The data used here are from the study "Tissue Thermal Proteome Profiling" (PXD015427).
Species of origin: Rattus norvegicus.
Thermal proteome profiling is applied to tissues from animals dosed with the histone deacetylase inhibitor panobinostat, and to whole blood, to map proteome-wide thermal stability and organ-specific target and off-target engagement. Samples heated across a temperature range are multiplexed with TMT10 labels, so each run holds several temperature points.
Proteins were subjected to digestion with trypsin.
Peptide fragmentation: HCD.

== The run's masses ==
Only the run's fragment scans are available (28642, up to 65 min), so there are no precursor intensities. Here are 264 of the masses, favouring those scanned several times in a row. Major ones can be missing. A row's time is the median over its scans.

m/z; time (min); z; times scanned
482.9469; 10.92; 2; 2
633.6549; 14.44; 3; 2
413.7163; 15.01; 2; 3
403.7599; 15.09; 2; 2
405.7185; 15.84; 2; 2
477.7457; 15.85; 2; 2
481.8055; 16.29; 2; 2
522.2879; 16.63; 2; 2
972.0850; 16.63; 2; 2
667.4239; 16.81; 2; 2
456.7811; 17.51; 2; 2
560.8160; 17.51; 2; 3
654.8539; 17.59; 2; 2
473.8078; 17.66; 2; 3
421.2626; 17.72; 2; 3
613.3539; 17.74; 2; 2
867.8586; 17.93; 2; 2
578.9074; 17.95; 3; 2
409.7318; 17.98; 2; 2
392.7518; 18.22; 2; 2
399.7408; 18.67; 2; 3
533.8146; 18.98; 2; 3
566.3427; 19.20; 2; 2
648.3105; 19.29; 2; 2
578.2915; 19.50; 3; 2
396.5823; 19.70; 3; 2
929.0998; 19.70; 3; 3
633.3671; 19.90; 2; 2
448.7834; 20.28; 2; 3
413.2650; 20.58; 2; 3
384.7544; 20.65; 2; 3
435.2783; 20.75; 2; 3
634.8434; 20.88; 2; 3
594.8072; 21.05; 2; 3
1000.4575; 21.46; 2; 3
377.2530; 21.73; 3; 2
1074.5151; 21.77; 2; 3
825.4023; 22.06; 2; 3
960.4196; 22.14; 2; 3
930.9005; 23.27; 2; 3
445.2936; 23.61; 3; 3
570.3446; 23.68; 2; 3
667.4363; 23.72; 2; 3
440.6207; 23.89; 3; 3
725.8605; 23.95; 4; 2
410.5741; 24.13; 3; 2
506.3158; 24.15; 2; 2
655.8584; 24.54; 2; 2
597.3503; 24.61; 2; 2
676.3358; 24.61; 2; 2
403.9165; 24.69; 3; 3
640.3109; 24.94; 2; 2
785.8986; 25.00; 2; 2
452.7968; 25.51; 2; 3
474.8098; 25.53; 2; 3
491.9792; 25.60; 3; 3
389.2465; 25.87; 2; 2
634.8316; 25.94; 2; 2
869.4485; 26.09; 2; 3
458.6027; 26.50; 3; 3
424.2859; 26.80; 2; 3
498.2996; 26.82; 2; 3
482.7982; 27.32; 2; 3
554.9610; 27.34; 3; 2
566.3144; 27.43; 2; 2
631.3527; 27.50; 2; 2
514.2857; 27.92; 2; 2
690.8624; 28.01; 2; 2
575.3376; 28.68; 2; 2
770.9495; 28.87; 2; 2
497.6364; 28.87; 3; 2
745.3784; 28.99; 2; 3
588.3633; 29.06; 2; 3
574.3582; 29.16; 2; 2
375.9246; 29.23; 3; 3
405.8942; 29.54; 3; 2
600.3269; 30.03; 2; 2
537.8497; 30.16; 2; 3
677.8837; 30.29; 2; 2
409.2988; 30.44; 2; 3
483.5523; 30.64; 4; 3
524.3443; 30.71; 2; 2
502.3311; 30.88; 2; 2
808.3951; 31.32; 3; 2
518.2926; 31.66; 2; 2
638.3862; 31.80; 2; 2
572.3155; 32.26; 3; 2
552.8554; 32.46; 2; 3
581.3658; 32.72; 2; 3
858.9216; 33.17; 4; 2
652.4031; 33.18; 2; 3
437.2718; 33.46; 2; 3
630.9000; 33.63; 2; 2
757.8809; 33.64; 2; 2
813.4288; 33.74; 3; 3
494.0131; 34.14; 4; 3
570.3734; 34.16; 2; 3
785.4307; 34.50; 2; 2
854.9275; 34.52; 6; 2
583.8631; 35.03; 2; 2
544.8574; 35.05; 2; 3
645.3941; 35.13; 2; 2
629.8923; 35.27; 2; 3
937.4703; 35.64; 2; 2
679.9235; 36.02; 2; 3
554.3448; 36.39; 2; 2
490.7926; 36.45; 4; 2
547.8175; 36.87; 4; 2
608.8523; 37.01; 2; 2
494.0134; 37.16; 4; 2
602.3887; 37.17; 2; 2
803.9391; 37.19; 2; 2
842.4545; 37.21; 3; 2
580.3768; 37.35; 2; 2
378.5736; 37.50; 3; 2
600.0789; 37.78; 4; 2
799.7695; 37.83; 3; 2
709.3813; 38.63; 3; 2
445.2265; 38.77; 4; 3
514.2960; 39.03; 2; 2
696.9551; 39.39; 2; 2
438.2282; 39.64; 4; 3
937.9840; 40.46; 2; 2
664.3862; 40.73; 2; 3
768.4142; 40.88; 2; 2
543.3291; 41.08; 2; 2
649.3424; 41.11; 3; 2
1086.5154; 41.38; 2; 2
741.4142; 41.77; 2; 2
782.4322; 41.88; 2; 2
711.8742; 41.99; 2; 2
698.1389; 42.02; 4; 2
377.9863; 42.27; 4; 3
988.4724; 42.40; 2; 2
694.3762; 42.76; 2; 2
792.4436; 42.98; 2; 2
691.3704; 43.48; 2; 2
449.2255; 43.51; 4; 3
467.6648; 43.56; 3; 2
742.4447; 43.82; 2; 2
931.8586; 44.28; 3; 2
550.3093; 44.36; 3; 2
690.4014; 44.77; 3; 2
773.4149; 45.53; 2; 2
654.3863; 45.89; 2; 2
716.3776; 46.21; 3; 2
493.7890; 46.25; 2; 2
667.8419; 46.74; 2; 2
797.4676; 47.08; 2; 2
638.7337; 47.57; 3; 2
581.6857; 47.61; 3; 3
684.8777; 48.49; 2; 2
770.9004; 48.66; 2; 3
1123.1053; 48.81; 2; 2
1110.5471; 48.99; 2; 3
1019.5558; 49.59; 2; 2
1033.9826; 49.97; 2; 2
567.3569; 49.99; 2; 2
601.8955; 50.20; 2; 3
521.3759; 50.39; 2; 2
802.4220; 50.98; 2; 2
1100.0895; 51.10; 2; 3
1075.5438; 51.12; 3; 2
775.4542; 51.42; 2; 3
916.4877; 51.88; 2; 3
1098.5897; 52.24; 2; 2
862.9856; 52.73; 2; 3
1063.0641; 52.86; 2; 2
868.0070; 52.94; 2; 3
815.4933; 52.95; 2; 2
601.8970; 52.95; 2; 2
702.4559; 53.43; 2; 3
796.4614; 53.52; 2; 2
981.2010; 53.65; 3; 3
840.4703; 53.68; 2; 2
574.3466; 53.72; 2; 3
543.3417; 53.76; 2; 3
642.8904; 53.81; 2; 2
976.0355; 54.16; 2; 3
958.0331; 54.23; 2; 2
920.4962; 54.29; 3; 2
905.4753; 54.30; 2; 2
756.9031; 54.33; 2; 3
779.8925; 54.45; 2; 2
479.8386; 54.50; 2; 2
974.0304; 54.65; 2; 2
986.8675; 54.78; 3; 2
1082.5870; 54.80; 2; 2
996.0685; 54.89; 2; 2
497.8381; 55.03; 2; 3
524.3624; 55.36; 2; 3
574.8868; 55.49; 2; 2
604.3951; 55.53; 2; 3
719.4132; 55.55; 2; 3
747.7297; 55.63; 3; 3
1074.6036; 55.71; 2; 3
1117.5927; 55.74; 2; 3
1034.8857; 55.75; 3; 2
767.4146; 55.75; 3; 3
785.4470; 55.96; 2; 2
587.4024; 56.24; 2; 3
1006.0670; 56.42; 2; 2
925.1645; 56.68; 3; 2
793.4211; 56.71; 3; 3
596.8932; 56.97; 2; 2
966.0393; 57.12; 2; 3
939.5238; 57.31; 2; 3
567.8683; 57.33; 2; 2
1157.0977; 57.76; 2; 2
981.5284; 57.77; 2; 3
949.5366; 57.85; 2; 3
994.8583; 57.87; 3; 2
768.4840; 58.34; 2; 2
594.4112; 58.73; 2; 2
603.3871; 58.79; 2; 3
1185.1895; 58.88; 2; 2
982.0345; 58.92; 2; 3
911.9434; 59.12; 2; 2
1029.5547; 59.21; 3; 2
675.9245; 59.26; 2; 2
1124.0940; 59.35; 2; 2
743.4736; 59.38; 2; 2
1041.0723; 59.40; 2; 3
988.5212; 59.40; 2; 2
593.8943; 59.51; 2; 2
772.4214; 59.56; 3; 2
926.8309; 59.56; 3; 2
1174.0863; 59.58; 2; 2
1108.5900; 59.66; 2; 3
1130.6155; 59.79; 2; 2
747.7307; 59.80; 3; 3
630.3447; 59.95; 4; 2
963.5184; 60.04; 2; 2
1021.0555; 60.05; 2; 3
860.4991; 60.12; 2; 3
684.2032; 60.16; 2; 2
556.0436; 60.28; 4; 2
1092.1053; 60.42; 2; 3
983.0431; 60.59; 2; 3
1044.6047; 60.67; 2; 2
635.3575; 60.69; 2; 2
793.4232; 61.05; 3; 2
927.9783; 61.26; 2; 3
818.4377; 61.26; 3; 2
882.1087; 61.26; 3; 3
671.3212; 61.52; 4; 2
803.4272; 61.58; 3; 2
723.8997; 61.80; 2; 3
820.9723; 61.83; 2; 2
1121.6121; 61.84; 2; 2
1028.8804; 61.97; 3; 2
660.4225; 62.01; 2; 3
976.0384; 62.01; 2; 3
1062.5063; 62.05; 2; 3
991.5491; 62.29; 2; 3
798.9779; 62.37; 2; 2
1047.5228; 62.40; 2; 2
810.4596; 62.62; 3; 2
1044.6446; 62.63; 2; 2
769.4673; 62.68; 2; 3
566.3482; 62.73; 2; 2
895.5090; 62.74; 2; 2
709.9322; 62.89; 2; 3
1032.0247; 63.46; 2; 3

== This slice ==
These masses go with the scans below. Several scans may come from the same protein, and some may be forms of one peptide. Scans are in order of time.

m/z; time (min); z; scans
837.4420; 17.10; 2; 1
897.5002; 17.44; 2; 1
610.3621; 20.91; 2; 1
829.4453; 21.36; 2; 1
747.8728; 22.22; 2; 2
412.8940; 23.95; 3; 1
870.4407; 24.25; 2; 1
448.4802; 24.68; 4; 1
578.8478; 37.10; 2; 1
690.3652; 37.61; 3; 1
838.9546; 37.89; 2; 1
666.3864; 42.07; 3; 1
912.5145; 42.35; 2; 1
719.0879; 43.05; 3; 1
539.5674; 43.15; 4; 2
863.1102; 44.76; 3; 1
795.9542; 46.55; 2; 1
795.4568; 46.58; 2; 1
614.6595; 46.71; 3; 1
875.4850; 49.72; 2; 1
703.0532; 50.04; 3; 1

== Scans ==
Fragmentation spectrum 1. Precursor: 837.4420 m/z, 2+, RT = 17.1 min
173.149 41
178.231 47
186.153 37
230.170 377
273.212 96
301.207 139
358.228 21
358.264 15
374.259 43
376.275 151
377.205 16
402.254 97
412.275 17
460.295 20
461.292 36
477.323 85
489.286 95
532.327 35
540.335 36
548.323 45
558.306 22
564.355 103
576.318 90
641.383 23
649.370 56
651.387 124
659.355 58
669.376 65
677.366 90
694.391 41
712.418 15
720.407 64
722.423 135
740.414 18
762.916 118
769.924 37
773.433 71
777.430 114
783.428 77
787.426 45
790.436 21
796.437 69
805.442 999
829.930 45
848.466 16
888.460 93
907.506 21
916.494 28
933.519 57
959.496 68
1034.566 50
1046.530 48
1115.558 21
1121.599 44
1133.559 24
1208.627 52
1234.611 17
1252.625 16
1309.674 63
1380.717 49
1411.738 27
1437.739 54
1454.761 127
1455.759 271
Fragment ions: {"y1": 376.28, "y2": 477.32, "y3": 564.36, "y4": 651.39, "y5": 722.42, "b1": 301.21, "b2": 402.25, "b3": 489.29, "b4": 576.32, "b5": 677.37, "y1-H2O": 358.26, "y2-NH3": 460.30, "y7-CH4SO": 933.52, "y8-CH4SO": 1034.57, "y9-CH4SO": 1121.60, "y10-CH4SO": 1208.63, "y11-CH4SO": 1309.67, "b4-H2O": 558.31, "b5-H2O": 659.36, "b7-CH4SO": 888.46, "b8-CH4SO": 959.50, "b9-CH4SO": 1046.53, "b10-CH4SO": 1133.56, "b11-CH4SO": 1234.61, "a1": 273.21, "a2": 374.26, "a3": 461.29, "a4": 548.32, "a5": 649.37, "precursor-CH4SO^2+": 805.44, "whole tag": 230.17}
Match: [TMT6plex]-ATSSTQM[Oxidation]ASSTK[TMT6plex]
Probability correct: 0.99
Alternative assignments: none close

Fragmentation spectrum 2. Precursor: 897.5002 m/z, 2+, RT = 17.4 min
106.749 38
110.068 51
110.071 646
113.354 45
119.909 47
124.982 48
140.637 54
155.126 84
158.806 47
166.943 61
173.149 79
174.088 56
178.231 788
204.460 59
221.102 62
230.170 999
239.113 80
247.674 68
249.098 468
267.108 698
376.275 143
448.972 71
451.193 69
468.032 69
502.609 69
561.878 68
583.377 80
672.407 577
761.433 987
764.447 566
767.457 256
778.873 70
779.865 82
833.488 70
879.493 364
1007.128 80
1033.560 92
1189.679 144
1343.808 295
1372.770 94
Fragment ions: {"y1": 376.28, "y5": 761.43, "y9": 1343.81, "y9^2+": 672.41, "y11^2+": 764.45, "b2": 267.11, "b4": 451.19, "b8": 1033.56, "b2-H2O": 249.10, "a2": 239.11, "internal PAGK[TMT6plex]": 583.38, "internal PSPAGK[TMT6plex]": 767.46, "Imm-H": 110.07, "whole tag": 230.17}
Match: [Acetyl]-SHPSPAGK[TMT6plex]PSNSK[TMT6plex]
Probability correct: 0.90
Alternative assignments: none close

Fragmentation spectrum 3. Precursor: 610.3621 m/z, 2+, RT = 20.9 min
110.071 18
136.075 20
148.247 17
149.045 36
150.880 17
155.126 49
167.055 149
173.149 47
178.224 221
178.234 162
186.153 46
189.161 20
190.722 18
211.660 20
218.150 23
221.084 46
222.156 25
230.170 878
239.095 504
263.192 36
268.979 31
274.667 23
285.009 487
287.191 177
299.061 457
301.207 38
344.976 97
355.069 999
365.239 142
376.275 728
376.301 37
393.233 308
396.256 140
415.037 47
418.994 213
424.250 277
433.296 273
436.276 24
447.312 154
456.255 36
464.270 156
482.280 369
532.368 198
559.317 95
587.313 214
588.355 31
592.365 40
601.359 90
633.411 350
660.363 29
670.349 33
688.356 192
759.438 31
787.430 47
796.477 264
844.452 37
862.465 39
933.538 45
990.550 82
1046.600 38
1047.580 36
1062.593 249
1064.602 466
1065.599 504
Fragment ions: {"y1": 376.28, "y2": 433.30, "y3": 532.37, "y4": 633.41, "y5": 796.48, "y6": 933.54, "b1": 287.19, "b2": 424.25, "b3": 587.31, "b4": 688.36, "b5": 787.43, "b6": 844.45, "b4-H2O": 670.35, "a2": 396.26, "a3": 559.32, "a4": 660.36, "a5": 759.44, "precursor-H2O^2+": 601.36, "Imm-H": 110.07, "Imm-Y": 136.08, "whole tag": 230.17}
Match: [TMT6plex]-GHYTVGK[TMT6plex]
Probability correct: 0.99
Alternative assignments: none close

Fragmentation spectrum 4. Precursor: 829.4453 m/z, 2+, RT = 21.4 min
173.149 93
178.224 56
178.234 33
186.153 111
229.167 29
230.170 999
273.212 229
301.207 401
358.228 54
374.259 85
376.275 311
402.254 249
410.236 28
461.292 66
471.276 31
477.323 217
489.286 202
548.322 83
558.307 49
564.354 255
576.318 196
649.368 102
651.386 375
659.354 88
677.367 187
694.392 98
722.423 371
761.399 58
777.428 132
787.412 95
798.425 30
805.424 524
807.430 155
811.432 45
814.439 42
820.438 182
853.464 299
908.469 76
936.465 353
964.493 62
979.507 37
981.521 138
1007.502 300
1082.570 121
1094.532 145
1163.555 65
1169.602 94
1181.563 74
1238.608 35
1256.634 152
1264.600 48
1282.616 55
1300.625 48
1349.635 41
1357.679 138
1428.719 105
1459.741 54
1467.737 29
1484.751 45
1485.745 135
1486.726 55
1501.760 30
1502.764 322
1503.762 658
Against scan 1, the neutral mass is about 15.99 Da lighter. The peaks in common include scan 1's b3, b4, b5, y1, y2, y3, y4 and y5.
Fragment ions: {"y1": 376.28, "y2": 477.32, "y3": 564.35, "y4": 651.39, "y5": 722.42, "y6": 853.46, "y7": 981.52, "y8": 1082.57, "y9": 1169.60, "y10": 1256.63, "y11": 1357.68, "b1": 301.21, "b2": 402.25, "b3": 489.29, "b4": 576.32, "b5": 677.37, "b6": 805.42, "b7": 936.47, "b8": 1007.50, "b9": 1094.53, "b10": 1181.56, "b11": 1282.62, "y7-NH3": 964.49, "b3-H2O": 471.28, "b4-H2O": 558.31, "b5-H2O": 659.35, "b6-H2O": 787.41, "b10-H2O": 1163.56, "b11-H2O": 1264.60, "a1": 273.21, "a2": 374.26, "a3": 461.29, "a4": 548.32, "a5": 649.37, "a6": 777.43, "a7": 908.47, "a8": 979.51, "precursor-H2O^2+": 820.44, "whole tag": 230.17}
Match: [TMT6plex]-ATSSTQMASSTK[TMT6plex]
Probability correct: 0.99
Alternative assignments: none close

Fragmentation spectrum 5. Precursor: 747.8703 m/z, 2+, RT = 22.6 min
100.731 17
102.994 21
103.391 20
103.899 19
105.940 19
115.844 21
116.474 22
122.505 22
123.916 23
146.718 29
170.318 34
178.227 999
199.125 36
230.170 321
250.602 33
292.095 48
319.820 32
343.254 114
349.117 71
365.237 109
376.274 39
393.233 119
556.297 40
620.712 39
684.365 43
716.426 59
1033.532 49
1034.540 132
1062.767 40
Fragment ions: no assignments
Match: not identified

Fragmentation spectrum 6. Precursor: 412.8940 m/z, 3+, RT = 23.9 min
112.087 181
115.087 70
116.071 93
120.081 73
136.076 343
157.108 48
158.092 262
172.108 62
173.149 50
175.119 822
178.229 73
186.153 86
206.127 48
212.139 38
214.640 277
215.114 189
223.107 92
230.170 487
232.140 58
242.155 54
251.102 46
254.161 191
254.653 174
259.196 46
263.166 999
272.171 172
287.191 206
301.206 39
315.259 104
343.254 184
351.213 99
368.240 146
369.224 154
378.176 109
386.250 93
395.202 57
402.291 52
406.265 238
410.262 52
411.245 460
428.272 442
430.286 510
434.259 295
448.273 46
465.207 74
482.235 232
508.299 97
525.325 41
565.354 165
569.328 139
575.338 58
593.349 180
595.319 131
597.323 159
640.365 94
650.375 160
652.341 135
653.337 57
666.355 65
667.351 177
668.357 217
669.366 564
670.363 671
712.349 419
Fragment ions: {"y1": 175.12, "y3": 428.27, "y3^2+": 214.64, "y4": 525.33, "y4^2+": 263.17, "b1": 287.19, "b2": 434.26, "b3": 597.32, "b4": 712.35, "y1-H2O": 157.11, "y1-NH3": 158.09, "y3-H2O": 410.26, "y3-NH3": 411.25, "y3-NH3^2+": 206.13, "y4-NH3": 508.30, "y4-NH3^2+": 254.65, "a1": 259.20, "a2": 406.27, "a3": 569.33, "internal PR": 254.16, "internal PPR": 351.21, "Imm-R-NH3": 112.09, "Imm-F": 120.08, "Imm-Y": 136.08, "whole tag": 230.17}
Match: [TMT6plex]-GFYDPPRR
Probability correct: 0.99
Alternative assignments: none close

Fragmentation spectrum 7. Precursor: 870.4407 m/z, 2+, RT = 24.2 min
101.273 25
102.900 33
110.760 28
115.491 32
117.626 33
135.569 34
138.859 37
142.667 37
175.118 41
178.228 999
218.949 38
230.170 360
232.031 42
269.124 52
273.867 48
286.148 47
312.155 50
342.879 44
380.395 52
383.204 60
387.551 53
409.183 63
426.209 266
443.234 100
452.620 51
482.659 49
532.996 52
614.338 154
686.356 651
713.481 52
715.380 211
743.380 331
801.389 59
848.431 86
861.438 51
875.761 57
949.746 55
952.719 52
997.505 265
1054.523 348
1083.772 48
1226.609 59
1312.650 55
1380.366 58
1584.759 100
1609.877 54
Fragment ions: {"y1": 175.12, "y4": 443.23, "y7": 686.36, "y8": 801.39, "y10": 997.51, "b4": 614.34, "b5": 743.38, "b8": 1054.52, "b10": 1226.61, "y4-NH3": 426.21, "a5": 715.38, "precursor-H2O^2+": 861.44, "internal PGN": 269.12, "internal PVD": 312.16, "whole tag": 230.17}
Match: [TMT6plex]-GPTEEPVDATAPGNR
Probability correct: 0.99
Alternative assignments: none close

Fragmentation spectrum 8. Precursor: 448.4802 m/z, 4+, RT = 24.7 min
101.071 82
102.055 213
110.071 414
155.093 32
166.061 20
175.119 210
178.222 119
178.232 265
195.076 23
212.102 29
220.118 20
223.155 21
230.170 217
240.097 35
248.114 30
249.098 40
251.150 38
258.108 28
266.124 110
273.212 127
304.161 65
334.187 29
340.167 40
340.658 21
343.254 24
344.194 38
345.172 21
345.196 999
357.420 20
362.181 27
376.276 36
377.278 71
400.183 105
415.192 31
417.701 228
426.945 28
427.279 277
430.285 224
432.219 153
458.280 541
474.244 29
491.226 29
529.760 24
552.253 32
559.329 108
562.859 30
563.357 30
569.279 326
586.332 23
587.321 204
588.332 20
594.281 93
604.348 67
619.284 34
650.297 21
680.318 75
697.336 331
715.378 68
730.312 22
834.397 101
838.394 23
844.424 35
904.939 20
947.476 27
Fragment ions: {"y1": 175.12, "y2": 304.16, "y3": 432.22, "y4": 569.28, "y5": 697.34, "y6": 834.40, "y6^2+": 417.70, "y7": 947.48, "y7^2+": 474.24, "b1": 345.20, "b2": 458.28, "b3": 587.32, "b4": 715.38, "b5": 844.42, "y3-NH3": 415.19, "y4-NH3": 552.25, "y5-H2O^2+": 340.17, "y5-NH3^2+": 340.66, "y8-H2O^2+": 529.76, "y9-NH3^2+": 594.28, "a2": 430.29, "a3": 559.33, "internal LH-CO": 223.16, "internal EQ-H2O": 240.10, "internal LH": 251.15, "internal EQ": 258.11, "internal HQ": 266.12, "Imm-Q": 101.07, "Imm-E": 102.06, "Imm-H": 110.07, "whole tag": 230.17}
Match: [TMT6plex]-DLEQELHQHQER
Probability correct: 0.99
Alternative assignments: none close

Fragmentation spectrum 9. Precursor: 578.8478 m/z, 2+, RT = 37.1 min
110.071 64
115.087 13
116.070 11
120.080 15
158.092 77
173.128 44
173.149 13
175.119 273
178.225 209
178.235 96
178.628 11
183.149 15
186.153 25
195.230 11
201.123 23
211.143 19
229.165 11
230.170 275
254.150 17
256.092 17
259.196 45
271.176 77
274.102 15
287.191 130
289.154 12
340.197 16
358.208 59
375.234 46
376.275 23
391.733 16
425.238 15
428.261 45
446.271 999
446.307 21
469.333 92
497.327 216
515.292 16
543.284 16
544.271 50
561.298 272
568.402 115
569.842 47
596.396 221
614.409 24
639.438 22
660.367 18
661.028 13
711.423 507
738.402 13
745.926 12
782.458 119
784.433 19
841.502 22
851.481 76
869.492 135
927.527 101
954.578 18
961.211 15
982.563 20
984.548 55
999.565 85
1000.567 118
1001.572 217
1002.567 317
Fragment ions: {"y1": 175.12, "y3": 375.23, "y4": 446.27, "y5": 561.30, "y6": 660.37, "b1": 287.19, "b3": 497.33, "b4": 596.40, "b5": 711.42, "b6": 782.46, "b7": 869.49, "y1-NH3": 158.09, "y2-NH3": 271.18, "y3-NH3": 358.21, "y4-H2O": 428.26, "y5-H2O": 543.28, "y5-NH3": 544.27, "b7-H2O": 851.48, "a1": 259.20, "a3": 469.33, "a4": 568.40, "a7": 841.50, "precursor-H2O^2+": 569.84, "internal SL-CO": 173.13, "internal PL-CO": 183.15, "internal SL": 201.12, "internal PL": 211.14, "internal N[Deamidated]AS-H2O": 256.09, "internal N[Deamidated]AS": 274.10, "internal PLVN[Deamidated]": 425.24, "whole tag": 230.17}
Match: [TMT6plex]-GPLVN[Deamidated]ASLR
Probability correct: 0.99
Alternative assignments: none close

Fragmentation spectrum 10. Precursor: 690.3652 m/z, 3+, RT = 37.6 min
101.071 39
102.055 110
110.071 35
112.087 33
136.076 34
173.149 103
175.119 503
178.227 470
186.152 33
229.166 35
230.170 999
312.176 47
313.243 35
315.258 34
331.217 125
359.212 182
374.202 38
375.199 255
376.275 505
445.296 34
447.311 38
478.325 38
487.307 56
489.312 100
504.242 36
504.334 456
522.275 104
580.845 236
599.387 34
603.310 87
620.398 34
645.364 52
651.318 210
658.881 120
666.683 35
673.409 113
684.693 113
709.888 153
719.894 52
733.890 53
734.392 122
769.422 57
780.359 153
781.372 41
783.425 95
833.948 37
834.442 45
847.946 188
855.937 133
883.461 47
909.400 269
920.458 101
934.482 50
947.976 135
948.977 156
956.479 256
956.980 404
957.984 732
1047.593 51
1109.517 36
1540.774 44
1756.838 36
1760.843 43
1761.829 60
Fragment ions: {"y1": 175.12, "y3": 375.20, "y4": 504.24, "y5": 603.31, "y7": 1047.59, "y8^2+": 580.85, "y9^2+": 645.36, "y10^2+": 709.89, "y12^2+": 855.94, "b1": 359.21, "b2": 522.28, "b3": 651.32, "b4": 780.36, "b5": 909.40, "b7": 1109.52, "b8^2+": 733.89, "b9^2+": 783.43, "b10^2+": 847.95, "b11^2+": 883.46, "b12^2+": 947.98, "a1": 331.22, "precursor-NH3^3+": 684.69, "internal SK[TMT6plex]VE": 673.41, "Imm-E": 102.06, "Imm-R-NH3": 112.09, "Imm-Y": 136.08, "whole tag": 230.17}
Match: [TMT6plex]-EYEEEISK[TMT6plex]VEAER
Probability correct: 0.99
Alternative assignments: none close

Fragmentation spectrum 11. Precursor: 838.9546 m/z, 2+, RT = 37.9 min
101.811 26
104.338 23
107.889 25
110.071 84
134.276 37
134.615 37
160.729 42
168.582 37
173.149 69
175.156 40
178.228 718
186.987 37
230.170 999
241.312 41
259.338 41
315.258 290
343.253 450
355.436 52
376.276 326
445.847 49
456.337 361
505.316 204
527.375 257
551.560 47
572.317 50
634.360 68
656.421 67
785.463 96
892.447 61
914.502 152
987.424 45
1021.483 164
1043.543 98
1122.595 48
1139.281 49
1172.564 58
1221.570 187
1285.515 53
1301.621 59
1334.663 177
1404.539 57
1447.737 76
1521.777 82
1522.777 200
Fragment ions: {"y1": 376.28, "y2": 505.32, "y3": 634.36, "y5": 892.45, "y6": 1021.48, "y8": 1221.57, "y9": 1334.66, "b1": 343.25, "b2": 456.34, "b3": 527.38, "b4": 656.42, "b5": 785.46, "b6": 914.50, "b7": 1043.54, "b9": 1301.62, "a1": 315.26, "whole tag": 230.17}
Match: [TMT6plex]-LLAEEEEEEK[TMT6plex]
Probability correct: 0.99
Alternative assignments: none close

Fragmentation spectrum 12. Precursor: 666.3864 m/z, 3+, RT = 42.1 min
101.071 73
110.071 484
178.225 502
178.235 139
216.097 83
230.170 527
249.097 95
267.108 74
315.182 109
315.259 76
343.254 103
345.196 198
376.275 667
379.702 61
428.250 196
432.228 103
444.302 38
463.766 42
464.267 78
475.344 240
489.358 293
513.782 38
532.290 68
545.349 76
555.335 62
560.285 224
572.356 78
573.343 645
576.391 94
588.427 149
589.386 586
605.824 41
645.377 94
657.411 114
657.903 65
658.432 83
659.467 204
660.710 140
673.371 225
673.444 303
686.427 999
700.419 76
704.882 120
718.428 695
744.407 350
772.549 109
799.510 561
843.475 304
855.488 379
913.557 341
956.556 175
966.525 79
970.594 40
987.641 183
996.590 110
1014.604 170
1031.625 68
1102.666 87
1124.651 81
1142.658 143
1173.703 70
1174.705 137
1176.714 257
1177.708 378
Fragment ions: {"y1": 376.28, "y2": 475.34, "y3": 589.39, "y4": 718.43, "y5": 855.49, "y5^2+": 428.25, "b1": 343.25, "b2": 444.30, "b3": 573.34, "b4": 686.43, "b5": 799.51, "b6": 913.56, "b7": 1014.60, "b8": 1142.66, "b10^2+": 704.88, "y3-NH3": 572.36, "y4-H2O": 700.42, "y6-NH3": 966.53, "b3-H2O": 555.34, "b7-H2O": 996.59, "b8-H2O": 1124.65, "a1": 315.26, "a3": 545.35, "a4": 658.43, "precursor-NH3^3+": 660.71, "internal NT": 216.10, "internal HE-H2O": 249.10, "internal HE": 267.11, "Imm-Q": 101.07, "Imm-H": 110.07, "whole tag": 230.17}
Match: [TMT6plex]-LTEIINTQHENVK[TMT6plex]
Probability correct: 0.99
Alternative assignments: none close

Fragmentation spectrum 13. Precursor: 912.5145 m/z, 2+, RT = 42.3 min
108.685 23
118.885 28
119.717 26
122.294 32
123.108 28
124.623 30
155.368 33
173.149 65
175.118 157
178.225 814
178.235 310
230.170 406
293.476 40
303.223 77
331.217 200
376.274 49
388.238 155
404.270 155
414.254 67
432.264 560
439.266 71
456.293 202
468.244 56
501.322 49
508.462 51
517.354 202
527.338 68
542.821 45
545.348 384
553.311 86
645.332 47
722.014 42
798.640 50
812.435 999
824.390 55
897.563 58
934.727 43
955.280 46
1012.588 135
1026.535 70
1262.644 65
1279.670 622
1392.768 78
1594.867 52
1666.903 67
Fragment ions: {"y1": 175.12, "y4": 456.29, "y8": 812.44, "y10": 1026.54, "y13": 1279.67, "y14": 1392.77, "b1": 331.22, "b2": 432.26, "b3": 545.35, "b7": 897.56, "b8": 1012.59, "y4-NH3": 439.27, "y5-NH3": 553.31, "y13-NH3": 1262.64, "b2-H2O": 414.25, "b3-H2O": 527.34, "a1": 303.22, "a2": 404.27, "a3": 517.35, "internal PGVVD": 468.24, "whole tag": 230.17}
Match: [TMT6plex]-TTLPGVVDGANNPAIR
Probability correct: 0.99
Alternative assignments: none close

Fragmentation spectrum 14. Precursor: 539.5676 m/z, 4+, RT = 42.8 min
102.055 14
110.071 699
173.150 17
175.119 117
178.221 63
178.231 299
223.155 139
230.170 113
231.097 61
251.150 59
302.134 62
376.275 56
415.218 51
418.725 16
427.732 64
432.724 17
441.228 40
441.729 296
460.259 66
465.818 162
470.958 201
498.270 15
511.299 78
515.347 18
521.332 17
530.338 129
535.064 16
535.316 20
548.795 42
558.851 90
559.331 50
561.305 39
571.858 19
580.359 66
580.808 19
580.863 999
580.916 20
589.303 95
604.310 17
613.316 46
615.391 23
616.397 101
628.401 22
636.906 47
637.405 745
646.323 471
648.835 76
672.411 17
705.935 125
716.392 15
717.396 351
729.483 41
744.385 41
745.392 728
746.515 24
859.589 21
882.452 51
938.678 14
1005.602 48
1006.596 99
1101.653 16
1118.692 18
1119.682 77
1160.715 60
Fragment ions: {"y1": 175.12, "y4": 746.52, "y5": 859.59, "y6^2+": 465.82, "y7^2+": 530.34, "y8": 1160.72, "y8^2+": 580.86, "y9^2+": 637.41, "y10^2+": 705.94, "y10^3+": 470.96, "b2": 460.26, "b3": 589.30, "b4": 646.32, "b5": 745.39, "b6": 882.45, "b6^2+": 441.73, "b7^2+": 498.27, "b8^2+": 548.80, "b9^2+": 613.32, "b10^2+": 648.84, "y2-NH3": 515.35, "y3-NH3": 616.40, "y4-NH3": 729.48, "y7-H2O^2+": 521.33, "y8-H2O^2+": 571.86, "y9-H2O^2+": 628.40, "b6-H2O^2+": 432.72, "b9-H2O^2+": 604.31, "a3": 561.31, "a5": 717.40, "precursor-H2O^4+": 535.06, "internal HI-CO": 223.16, "internal TE": 231.10, "internal HI": 251.15, "internal TEA": 302.13, "internal ITEA": 415.22, "Imm-E": 102.06, "Imm-H": 110.07, "whole tag": 230.17, "precursor-H2O^4+ M+1": 535.32}
Match: [TMT6plex]-TEEGVHITEALITK[TMT6plex]R
Probability correct: 0.99
Alternative assignments: none close

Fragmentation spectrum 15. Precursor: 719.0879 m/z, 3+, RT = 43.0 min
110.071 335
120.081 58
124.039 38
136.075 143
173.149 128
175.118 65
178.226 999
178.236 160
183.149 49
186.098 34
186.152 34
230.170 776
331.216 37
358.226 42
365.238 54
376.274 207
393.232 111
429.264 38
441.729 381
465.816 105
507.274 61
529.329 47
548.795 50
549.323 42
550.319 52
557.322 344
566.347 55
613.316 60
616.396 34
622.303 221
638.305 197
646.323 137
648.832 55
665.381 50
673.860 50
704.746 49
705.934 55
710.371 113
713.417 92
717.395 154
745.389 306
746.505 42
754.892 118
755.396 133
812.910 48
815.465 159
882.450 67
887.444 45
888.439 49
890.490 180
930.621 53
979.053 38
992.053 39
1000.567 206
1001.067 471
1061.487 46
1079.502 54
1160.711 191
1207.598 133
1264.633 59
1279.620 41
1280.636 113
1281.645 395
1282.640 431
The same neutral mass as scan 14, at another charge and at about the same time. Recurring here: scan 14's b8^2+, b9^2+, b10^2+, y1, y4, y6^2+, y8 and y10^2+.
Fragment ions: {"y1": 175.12, "y4": 746.51, "y6": 930.62, "y6^2+": 465.82, "y8": 1160.71, "y10^2+": 705.93, "b1": 331.22, "b4": 646.32, "b5": 745.39, "b6": 882.45, "b6^2+": 441.73, "b8^2+": 548.80, "b9^2+": 613.32, "b10^2+": 648.83, "y3-NH3": 616.40, "y4-NH3^2+": 365.24, "b9-H2O": 1207.60, "a5": 717.40, "precursor-NH3^3+": 713.42, "Imm-H": 110.07, "whole tag": 230.17}
Match: [TMT6plex]-TEEGVHITEALITK[TMT6plex]R
Probability correct: 0.99
Alternative assignments: none close

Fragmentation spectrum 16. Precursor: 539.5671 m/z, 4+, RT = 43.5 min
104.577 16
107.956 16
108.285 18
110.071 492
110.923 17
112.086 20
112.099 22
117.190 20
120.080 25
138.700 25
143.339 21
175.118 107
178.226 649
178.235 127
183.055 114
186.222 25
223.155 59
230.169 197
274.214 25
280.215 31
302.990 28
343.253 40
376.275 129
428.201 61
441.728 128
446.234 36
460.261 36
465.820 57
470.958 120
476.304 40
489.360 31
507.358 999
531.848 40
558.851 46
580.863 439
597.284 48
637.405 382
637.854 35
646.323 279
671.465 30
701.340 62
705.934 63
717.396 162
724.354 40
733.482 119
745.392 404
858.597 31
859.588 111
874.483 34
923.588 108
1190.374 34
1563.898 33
The same precursor as scan 14. Shared peaks include that scan's b6^2+, y1, y5, y6^2+, y8^2+, y9^2+, y10^2+ and y10^3+.
Fragment ions: {"y1": 175.12, "y5": 859.59, "y6^2+": 465.82, "y8^2+": 580.86, "y9^2+": 637.41, "y10^2+": 705.93, "y10^3+": 470.96, "b2": 460.26, "b4": 646.32, "b5": 745.39, "b6^2+": 441.73, "a5": 717.40, "Imm-H": 110.07, "Imm-R-NH3": 112.09, "whole tag": 230.17}
Match: [TMT6plex]-TEEGVHITEALITK[TMT6plex]R
Probability correct: 0.99
Alternative assignments: none close

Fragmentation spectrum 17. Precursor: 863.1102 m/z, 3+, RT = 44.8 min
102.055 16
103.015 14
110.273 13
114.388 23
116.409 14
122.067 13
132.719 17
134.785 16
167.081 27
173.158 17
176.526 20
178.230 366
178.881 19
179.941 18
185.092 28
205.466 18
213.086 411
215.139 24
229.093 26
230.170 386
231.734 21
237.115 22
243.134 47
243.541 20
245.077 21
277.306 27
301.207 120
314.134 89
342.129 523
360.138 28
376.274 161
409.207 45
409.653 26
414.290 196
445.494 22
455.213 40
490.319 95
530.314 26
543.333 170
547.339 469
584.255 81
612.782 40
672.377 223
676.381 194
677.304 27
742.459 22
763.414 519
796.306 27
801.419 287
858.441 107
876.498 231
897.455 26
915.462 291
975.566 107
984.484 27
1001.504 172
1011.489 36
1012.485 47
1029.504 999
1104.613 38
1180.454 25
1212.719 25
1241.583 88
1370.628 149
Fragment ions: {"y1": 376.27, "y2": 490.32, "y3": 547.34, "y4": 676.38, "y5": 763.41, "y6": 876.50, "y7": 975.57, "y8": 1104.61, "b1": 301.21, "b2": 414.29, "b3": 543.33, "b4": 672.38, "b5": 801.42, "b6": 858.44, "b7": 915.46, "b8": 1029.50, "b10": 1241.58, "b11": 1370.63, "y3-NH3": 530.31, "b7-H2O": 897.46, "b8-H2O": 1011.49, "b8-NH3": 1012.49, "a8": 1001.50, "internal PD-CO": 185.09, "internal PD": 213.09, "internal IE-CO": 215.14, "internal GGN": 229.09, "internal IE": 243.13, "internal DE": 245.08, "internal PDE": 342.13, "internal PDEI": 455.21, "internal PDEIE": 584.26, "Imm-E": 102.06, "whole tag": 230.17}
Match: [TMT6plex]-AIEEEGGNPDEIEVISEGNK[TMT6plex]
Probability correct: 0.99
Alternative assignments: none close

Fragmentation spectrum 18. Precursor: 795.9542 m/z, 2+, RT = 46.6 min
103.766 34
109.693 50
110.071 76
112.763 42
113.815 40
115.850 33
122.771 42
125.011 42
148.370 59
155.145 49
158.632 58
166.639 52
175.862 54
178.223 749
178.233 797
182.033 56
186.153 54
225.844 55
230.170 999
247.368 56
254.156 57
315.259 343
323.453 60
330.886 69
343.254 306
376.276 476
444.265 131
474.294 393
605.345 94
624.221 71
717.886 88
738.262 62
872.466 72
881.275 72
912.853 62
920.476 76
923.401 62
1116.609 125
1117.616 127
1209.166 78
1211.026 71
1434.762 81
Fragment ions: {"y1": 376.28, "y3": 605.35, "y8": 1116.61, "b1": 343.25, "b2": 474.29, "b6": 872.47, "a1": 315.26, "whole tag": 230.17, "y8 M+1": 1117.62}
Match: [TMT6plex]-LMPVSDINDK[TMT6plex] at M+1
Probability correct: 0.99
Alternative assignments: none close

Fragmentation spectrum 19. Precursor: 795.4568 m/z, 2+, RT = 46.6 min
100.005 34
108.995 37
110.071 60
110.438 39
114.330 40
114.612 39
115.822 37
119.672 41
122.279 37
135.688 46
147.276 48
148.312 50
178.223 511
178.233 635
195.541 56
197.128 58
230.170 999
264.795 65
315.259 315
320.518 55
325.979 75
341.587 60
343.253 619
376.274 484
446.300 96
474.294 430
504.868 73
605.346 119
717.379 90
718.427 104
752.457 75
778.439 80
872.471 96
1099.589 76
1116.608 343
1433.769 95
Fragment ions: {"y1": 376.27, "y3": 605.35, "y4": 718.43, "y8": 1116.61, "b1": 343.25, "b2": 474.29, "b6": 872.47, "b8": 1099.59, "a1": 315.26, "a2": 446.30, "internal PV": 197.13, "whole tag": 230.17}
Match: [TMT6plex]-LMPVSDINDK[TMT6plex]
Probability correct: 0.90
Alternative assignments: none close

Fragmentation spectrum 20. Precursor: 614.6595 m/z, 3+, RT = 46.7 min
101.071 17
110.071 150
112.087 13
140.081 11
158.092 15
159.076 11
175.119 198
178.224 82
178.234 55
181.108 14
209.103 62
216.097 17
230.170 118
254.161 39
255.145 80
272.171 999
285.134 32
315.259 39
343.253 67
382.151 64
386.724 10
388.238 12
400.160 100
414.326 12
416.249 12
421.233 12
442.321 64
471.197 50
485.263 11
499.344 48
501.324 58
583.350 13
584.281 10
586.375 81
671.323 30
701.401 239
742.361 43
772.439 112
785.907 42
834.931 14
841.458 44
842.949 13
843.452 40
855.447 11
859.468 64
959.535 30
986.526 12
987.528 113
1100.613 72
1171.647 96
Fragment ions: {"y1": 175.12, "y2": 272.17, "y5": 671.32, "y6": 742.36, "y7": 855.45, "b1": 343.25, "b2": 442.32, "b3": 499.34, "b4": 586.38, "b5": 701.40, "b6": 772.44, "b7": 859.47, "b8": 987.53, "b9": 1100.61, "b10": 1171.65, "b13^2+": 785.91, "y1-NH3": 158.09, "y2-H2O": 254.16, "y2-NH3": 255.15, "b7-H2O": 841.46, "a1": 315.26, "a2": 414.33, "a8": 959.54, "internal AS": 159.08, "internal AH-CO": 181.11, "internal AH": 209.10, "internal SQ": 216.10, "internal HF": 285.13, "internal HFD": 400.16, "internal AHFD": 471.20, "Imm-Q": 101.07, "Imm-H": 110.07, "Imm-R-NH3": 112.09, "whole tag": 230.17}
Match: [TMT6plex]-IVGSN[Deamidated]ASQLAHFDPR
Probability correct: 0.99
Alternative assignments: none close

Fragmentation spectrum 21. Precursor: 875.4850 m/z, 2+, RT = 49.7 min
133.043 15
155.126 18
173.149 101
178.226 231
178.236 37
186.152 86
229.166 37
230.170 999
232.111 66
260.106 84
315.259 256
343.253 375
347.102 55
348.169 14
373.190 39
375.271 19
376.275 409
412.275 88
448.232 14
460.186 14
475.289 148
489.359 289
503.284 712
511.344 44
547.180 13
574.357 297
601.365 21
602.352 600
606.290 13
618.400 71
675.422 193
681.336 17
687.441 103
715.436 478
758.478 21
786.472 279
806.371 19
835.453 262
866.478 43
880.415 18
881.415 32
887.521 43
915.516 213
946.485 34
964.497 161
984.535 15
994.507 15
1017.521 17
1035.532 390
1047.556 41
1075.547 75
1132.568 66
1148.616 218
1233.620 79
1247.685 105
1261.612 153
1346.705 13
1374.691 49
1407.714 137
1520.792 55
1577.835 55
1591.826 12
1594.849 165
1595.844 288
Fragment ions: {"y1": 376.28, "y2": 489.36, "y3": 618.40, "y4": 675.42, "y5": 835.45, "y6": 964.50, "y7": 1035.53, "y8": 1148.62, "y9": 1247.69, "y10": 1407.71, "b1": 343.25, "b2": 503.28, "b3": 602.35, "b4": 715.44, "b5": 786.47, "b6": 915.52, "b7": 1075.55, "b8": 1132.57, "b9": 1261.61, "b10": 1374.69, "y6-H2O": 946.49, "y7-H2O": 1017.52, "a1": 315.26, "a2": 475.29, "a3": 574.36, "a4": 687.44, "a5": 758.48, "a6": 887.52, "a7": 1047.56, "a9": 1233.62, "a10": 1346.71, "precursor-H2O^2+": 866.48, "internal C[Carbamidomethyl]V-CO": 232.11, "internal C[Carbamidomethyl]V": 260.11, "internal EC[Carbamidomethyl]G": 347.10, "internal C[Carbamidomethyl]VI": 373.19, "internal C[Carbamidomethyl]GEL": 460.19, "Imm-C(cam)": 133.04, "whole tag": 230.17}
Match: [TMT6plex]-LC[Carbamidomethyl]VIAEC[Carbamidomethyl]GELK[TMT6plex]
Probability correct: 0.99
Alternative assignments: none close

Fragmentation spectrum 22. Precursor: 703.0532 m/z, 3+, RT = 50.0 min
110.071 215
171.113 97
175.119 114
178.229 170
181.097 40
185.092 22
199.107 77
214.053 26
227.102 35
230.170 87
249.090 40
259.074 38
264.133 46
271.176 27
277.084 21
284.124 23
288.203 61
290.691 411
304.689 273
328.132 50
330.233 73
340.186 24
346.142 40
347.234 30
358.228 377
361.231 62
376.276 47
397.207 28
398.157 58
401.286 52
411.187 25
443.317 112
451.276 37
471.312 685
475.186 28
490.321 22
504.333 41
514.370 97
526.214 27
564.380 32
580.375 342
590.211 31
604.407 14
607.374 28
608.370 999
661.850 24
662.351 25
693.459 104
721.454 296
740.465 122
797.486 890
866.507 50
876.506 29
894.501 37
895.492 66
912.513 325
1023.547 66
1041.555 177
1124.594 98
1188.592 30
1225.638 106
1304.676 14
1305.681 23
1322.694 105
Fragment ions: {"y1": 175.12, "y2": 288.20, "y3": 401.29, "y4": 514.37, "y6": 740.47, "y7": 797.49, "y8": 912.51, "y9": 1041.56, "y10": 1188.59, "b1": 358.23, "b2": 471.31, "b3": 608.37, "b3^2+": 304.69, "b4": 721.45, "b4^2+": 361.23, "y2-NH3": 271.18, "y8-H2O": 894.50, "y8-NH3": 895.49, "y9-H2O": 1023.55, "y10-CH4SO": 1124.59, "y11-CH4SO": 1225.64, "y12-CH4SO": 1322.69, "b6-H2O^2+": 451.28, "a1": 330.23, "a2": 443.32, "a3": 580.38, "a4": 693.46, "internal PT-CO": 171.11, "internal PT-H2O": 181.10, "internal PT": 199.11, "internal PE": 227.10, "internal TM[Oxidation]": 249.09, "internal M[Oxidation]E-H2O": 259.07, "internal M[Oxidation]E": 277.08, "internal GPE": 284.12, "internal PTM[Oxidation]-H2O": 328.13, "internal PEL": 340.19, "internal PTM[Oxidation]": 346.14, "internal GPEL": 397.21, "internal PTM[Oxidation]E": 475.19, "internal PTM[Oxidation]EN[Deamidated]": 590.21, "Imm-H": 110.07, "whole tag": 230.17}
Match: [TMT6plex]-QLHIPTM[Oxidation]EN[Deamidated]GPELILR
Probability correct: 0.95
Alternative assignments: none close

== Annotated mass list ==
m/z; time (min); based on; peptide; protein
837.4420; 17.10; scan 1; [TMT6plex]-ATSSTQM[Oxidation]ASSTK[TMT6plex]; Lrrc46
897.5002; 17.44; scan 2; [Acetyl]-SHPSPAGK[TMT6plex]PSNSK[TMT6plex]; Ppid
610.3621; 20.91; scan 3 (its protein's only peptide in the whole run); [TMT6plex]-GHYTVGK[TMT6plex]; Tuba8 (rests on one peptide)
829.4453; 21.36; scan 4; [TMT6plex]-ATSSTQMASSTK[TMT6plex]; Lrrc46
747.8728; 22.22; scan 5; unassigned; -
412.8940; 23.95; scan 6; [TMT6plex]-GFYDPPRR; Hnrnph3
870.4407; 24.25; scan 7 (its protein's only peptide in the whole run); [TMT6plex]-GPTEEPVDATAPGNR; Sdhaf1 (rests on one peptide)
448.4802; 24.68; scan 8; [TMT6plex]-DLEQELHQHQER; Lrrc46
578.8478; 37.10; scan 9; [TMT6plex]-GPLVN[Deamidated]ASLR; Prmt5
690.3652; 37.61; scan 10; [TMT6plex]-EYEEEISK[TMT6plex]VEAER; Rnf168
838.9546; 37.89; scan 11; [TMT6plex]-LLAEEEEEEK[TMT6plex]; Rnf168
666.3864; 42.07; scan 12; [TMT6plex]-LTEIINTQHENVK[TMT6plex]; Gpd1
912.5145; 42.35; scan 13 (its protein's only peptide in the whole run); [TMT6plex]-TTLPGVVDGANNPAIR; Smpdl3b (rests on one peptide)
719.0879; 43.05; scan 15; [TMT6plex]-TEEGVHITEALITK[TMT6plex]R; Lrrc46
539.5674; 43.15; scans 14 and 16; [TMT6plex]-TEEGVHITEALITK[TMT6plex]R; Lrrc46
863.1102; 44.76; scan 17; [TMT6plex]-AIEEEGGNPDEIEVISEGNK[TMT6plex]; Safb
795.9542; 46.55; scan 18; [TMT6plex]-LMPVSDINDK[TMT6plex] at M+1; Ppat
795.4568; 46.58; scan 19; [TMT6plex]-LMPVSDINDK[TMT6plex]; Ppat
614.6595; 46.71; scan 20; [TMT6plex]-IVGSN[Deamidated]ASQLAHFDPR; Gpd1
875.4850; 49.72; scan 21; [TMT6plex]-LC[Carbamidomethyl]VIAEC[Carbamidomethyl]GELK[TMT6plex]; Ppid
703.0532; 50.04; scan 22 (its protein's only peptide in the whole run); [TMT6plex]-QLHIPTM[Oxidation]EN[Deamidated]GPELILR; Bcat2 (rests on one peptide)

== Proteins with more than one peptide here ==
- Scans 1, 4, 8, 14, 15 and 16: 3 peptides of Leucine-rich repeat-containing protein 46 (Lrrc46, A6HII6). These scans cover residues 15-29, 208-219 and 269-280 of its 323 residues.
- Scans 2 and 21: 2 peptides of Peptidyl-prolyl cis-trans isomerase D (Ppid, Q6DGG0). These scans cover residues 2-14 and 175-185 of its 370 residues.
- Scans 10 and 11: 2 peptides of E3 ubiquitin-protein ligase RNF168 (Rnf168, B2RYR0). These scans cover residues 119-131 and 149-158 of its 564 residues.
- Scans 12 and 20: 2 peptides of Glycerol-3-phosphate dehydrogenase [NAD(+)], cytoplasmic (Gpd1, O35077). These scans cover residues 21-35 and 50-62 of its 349 residues.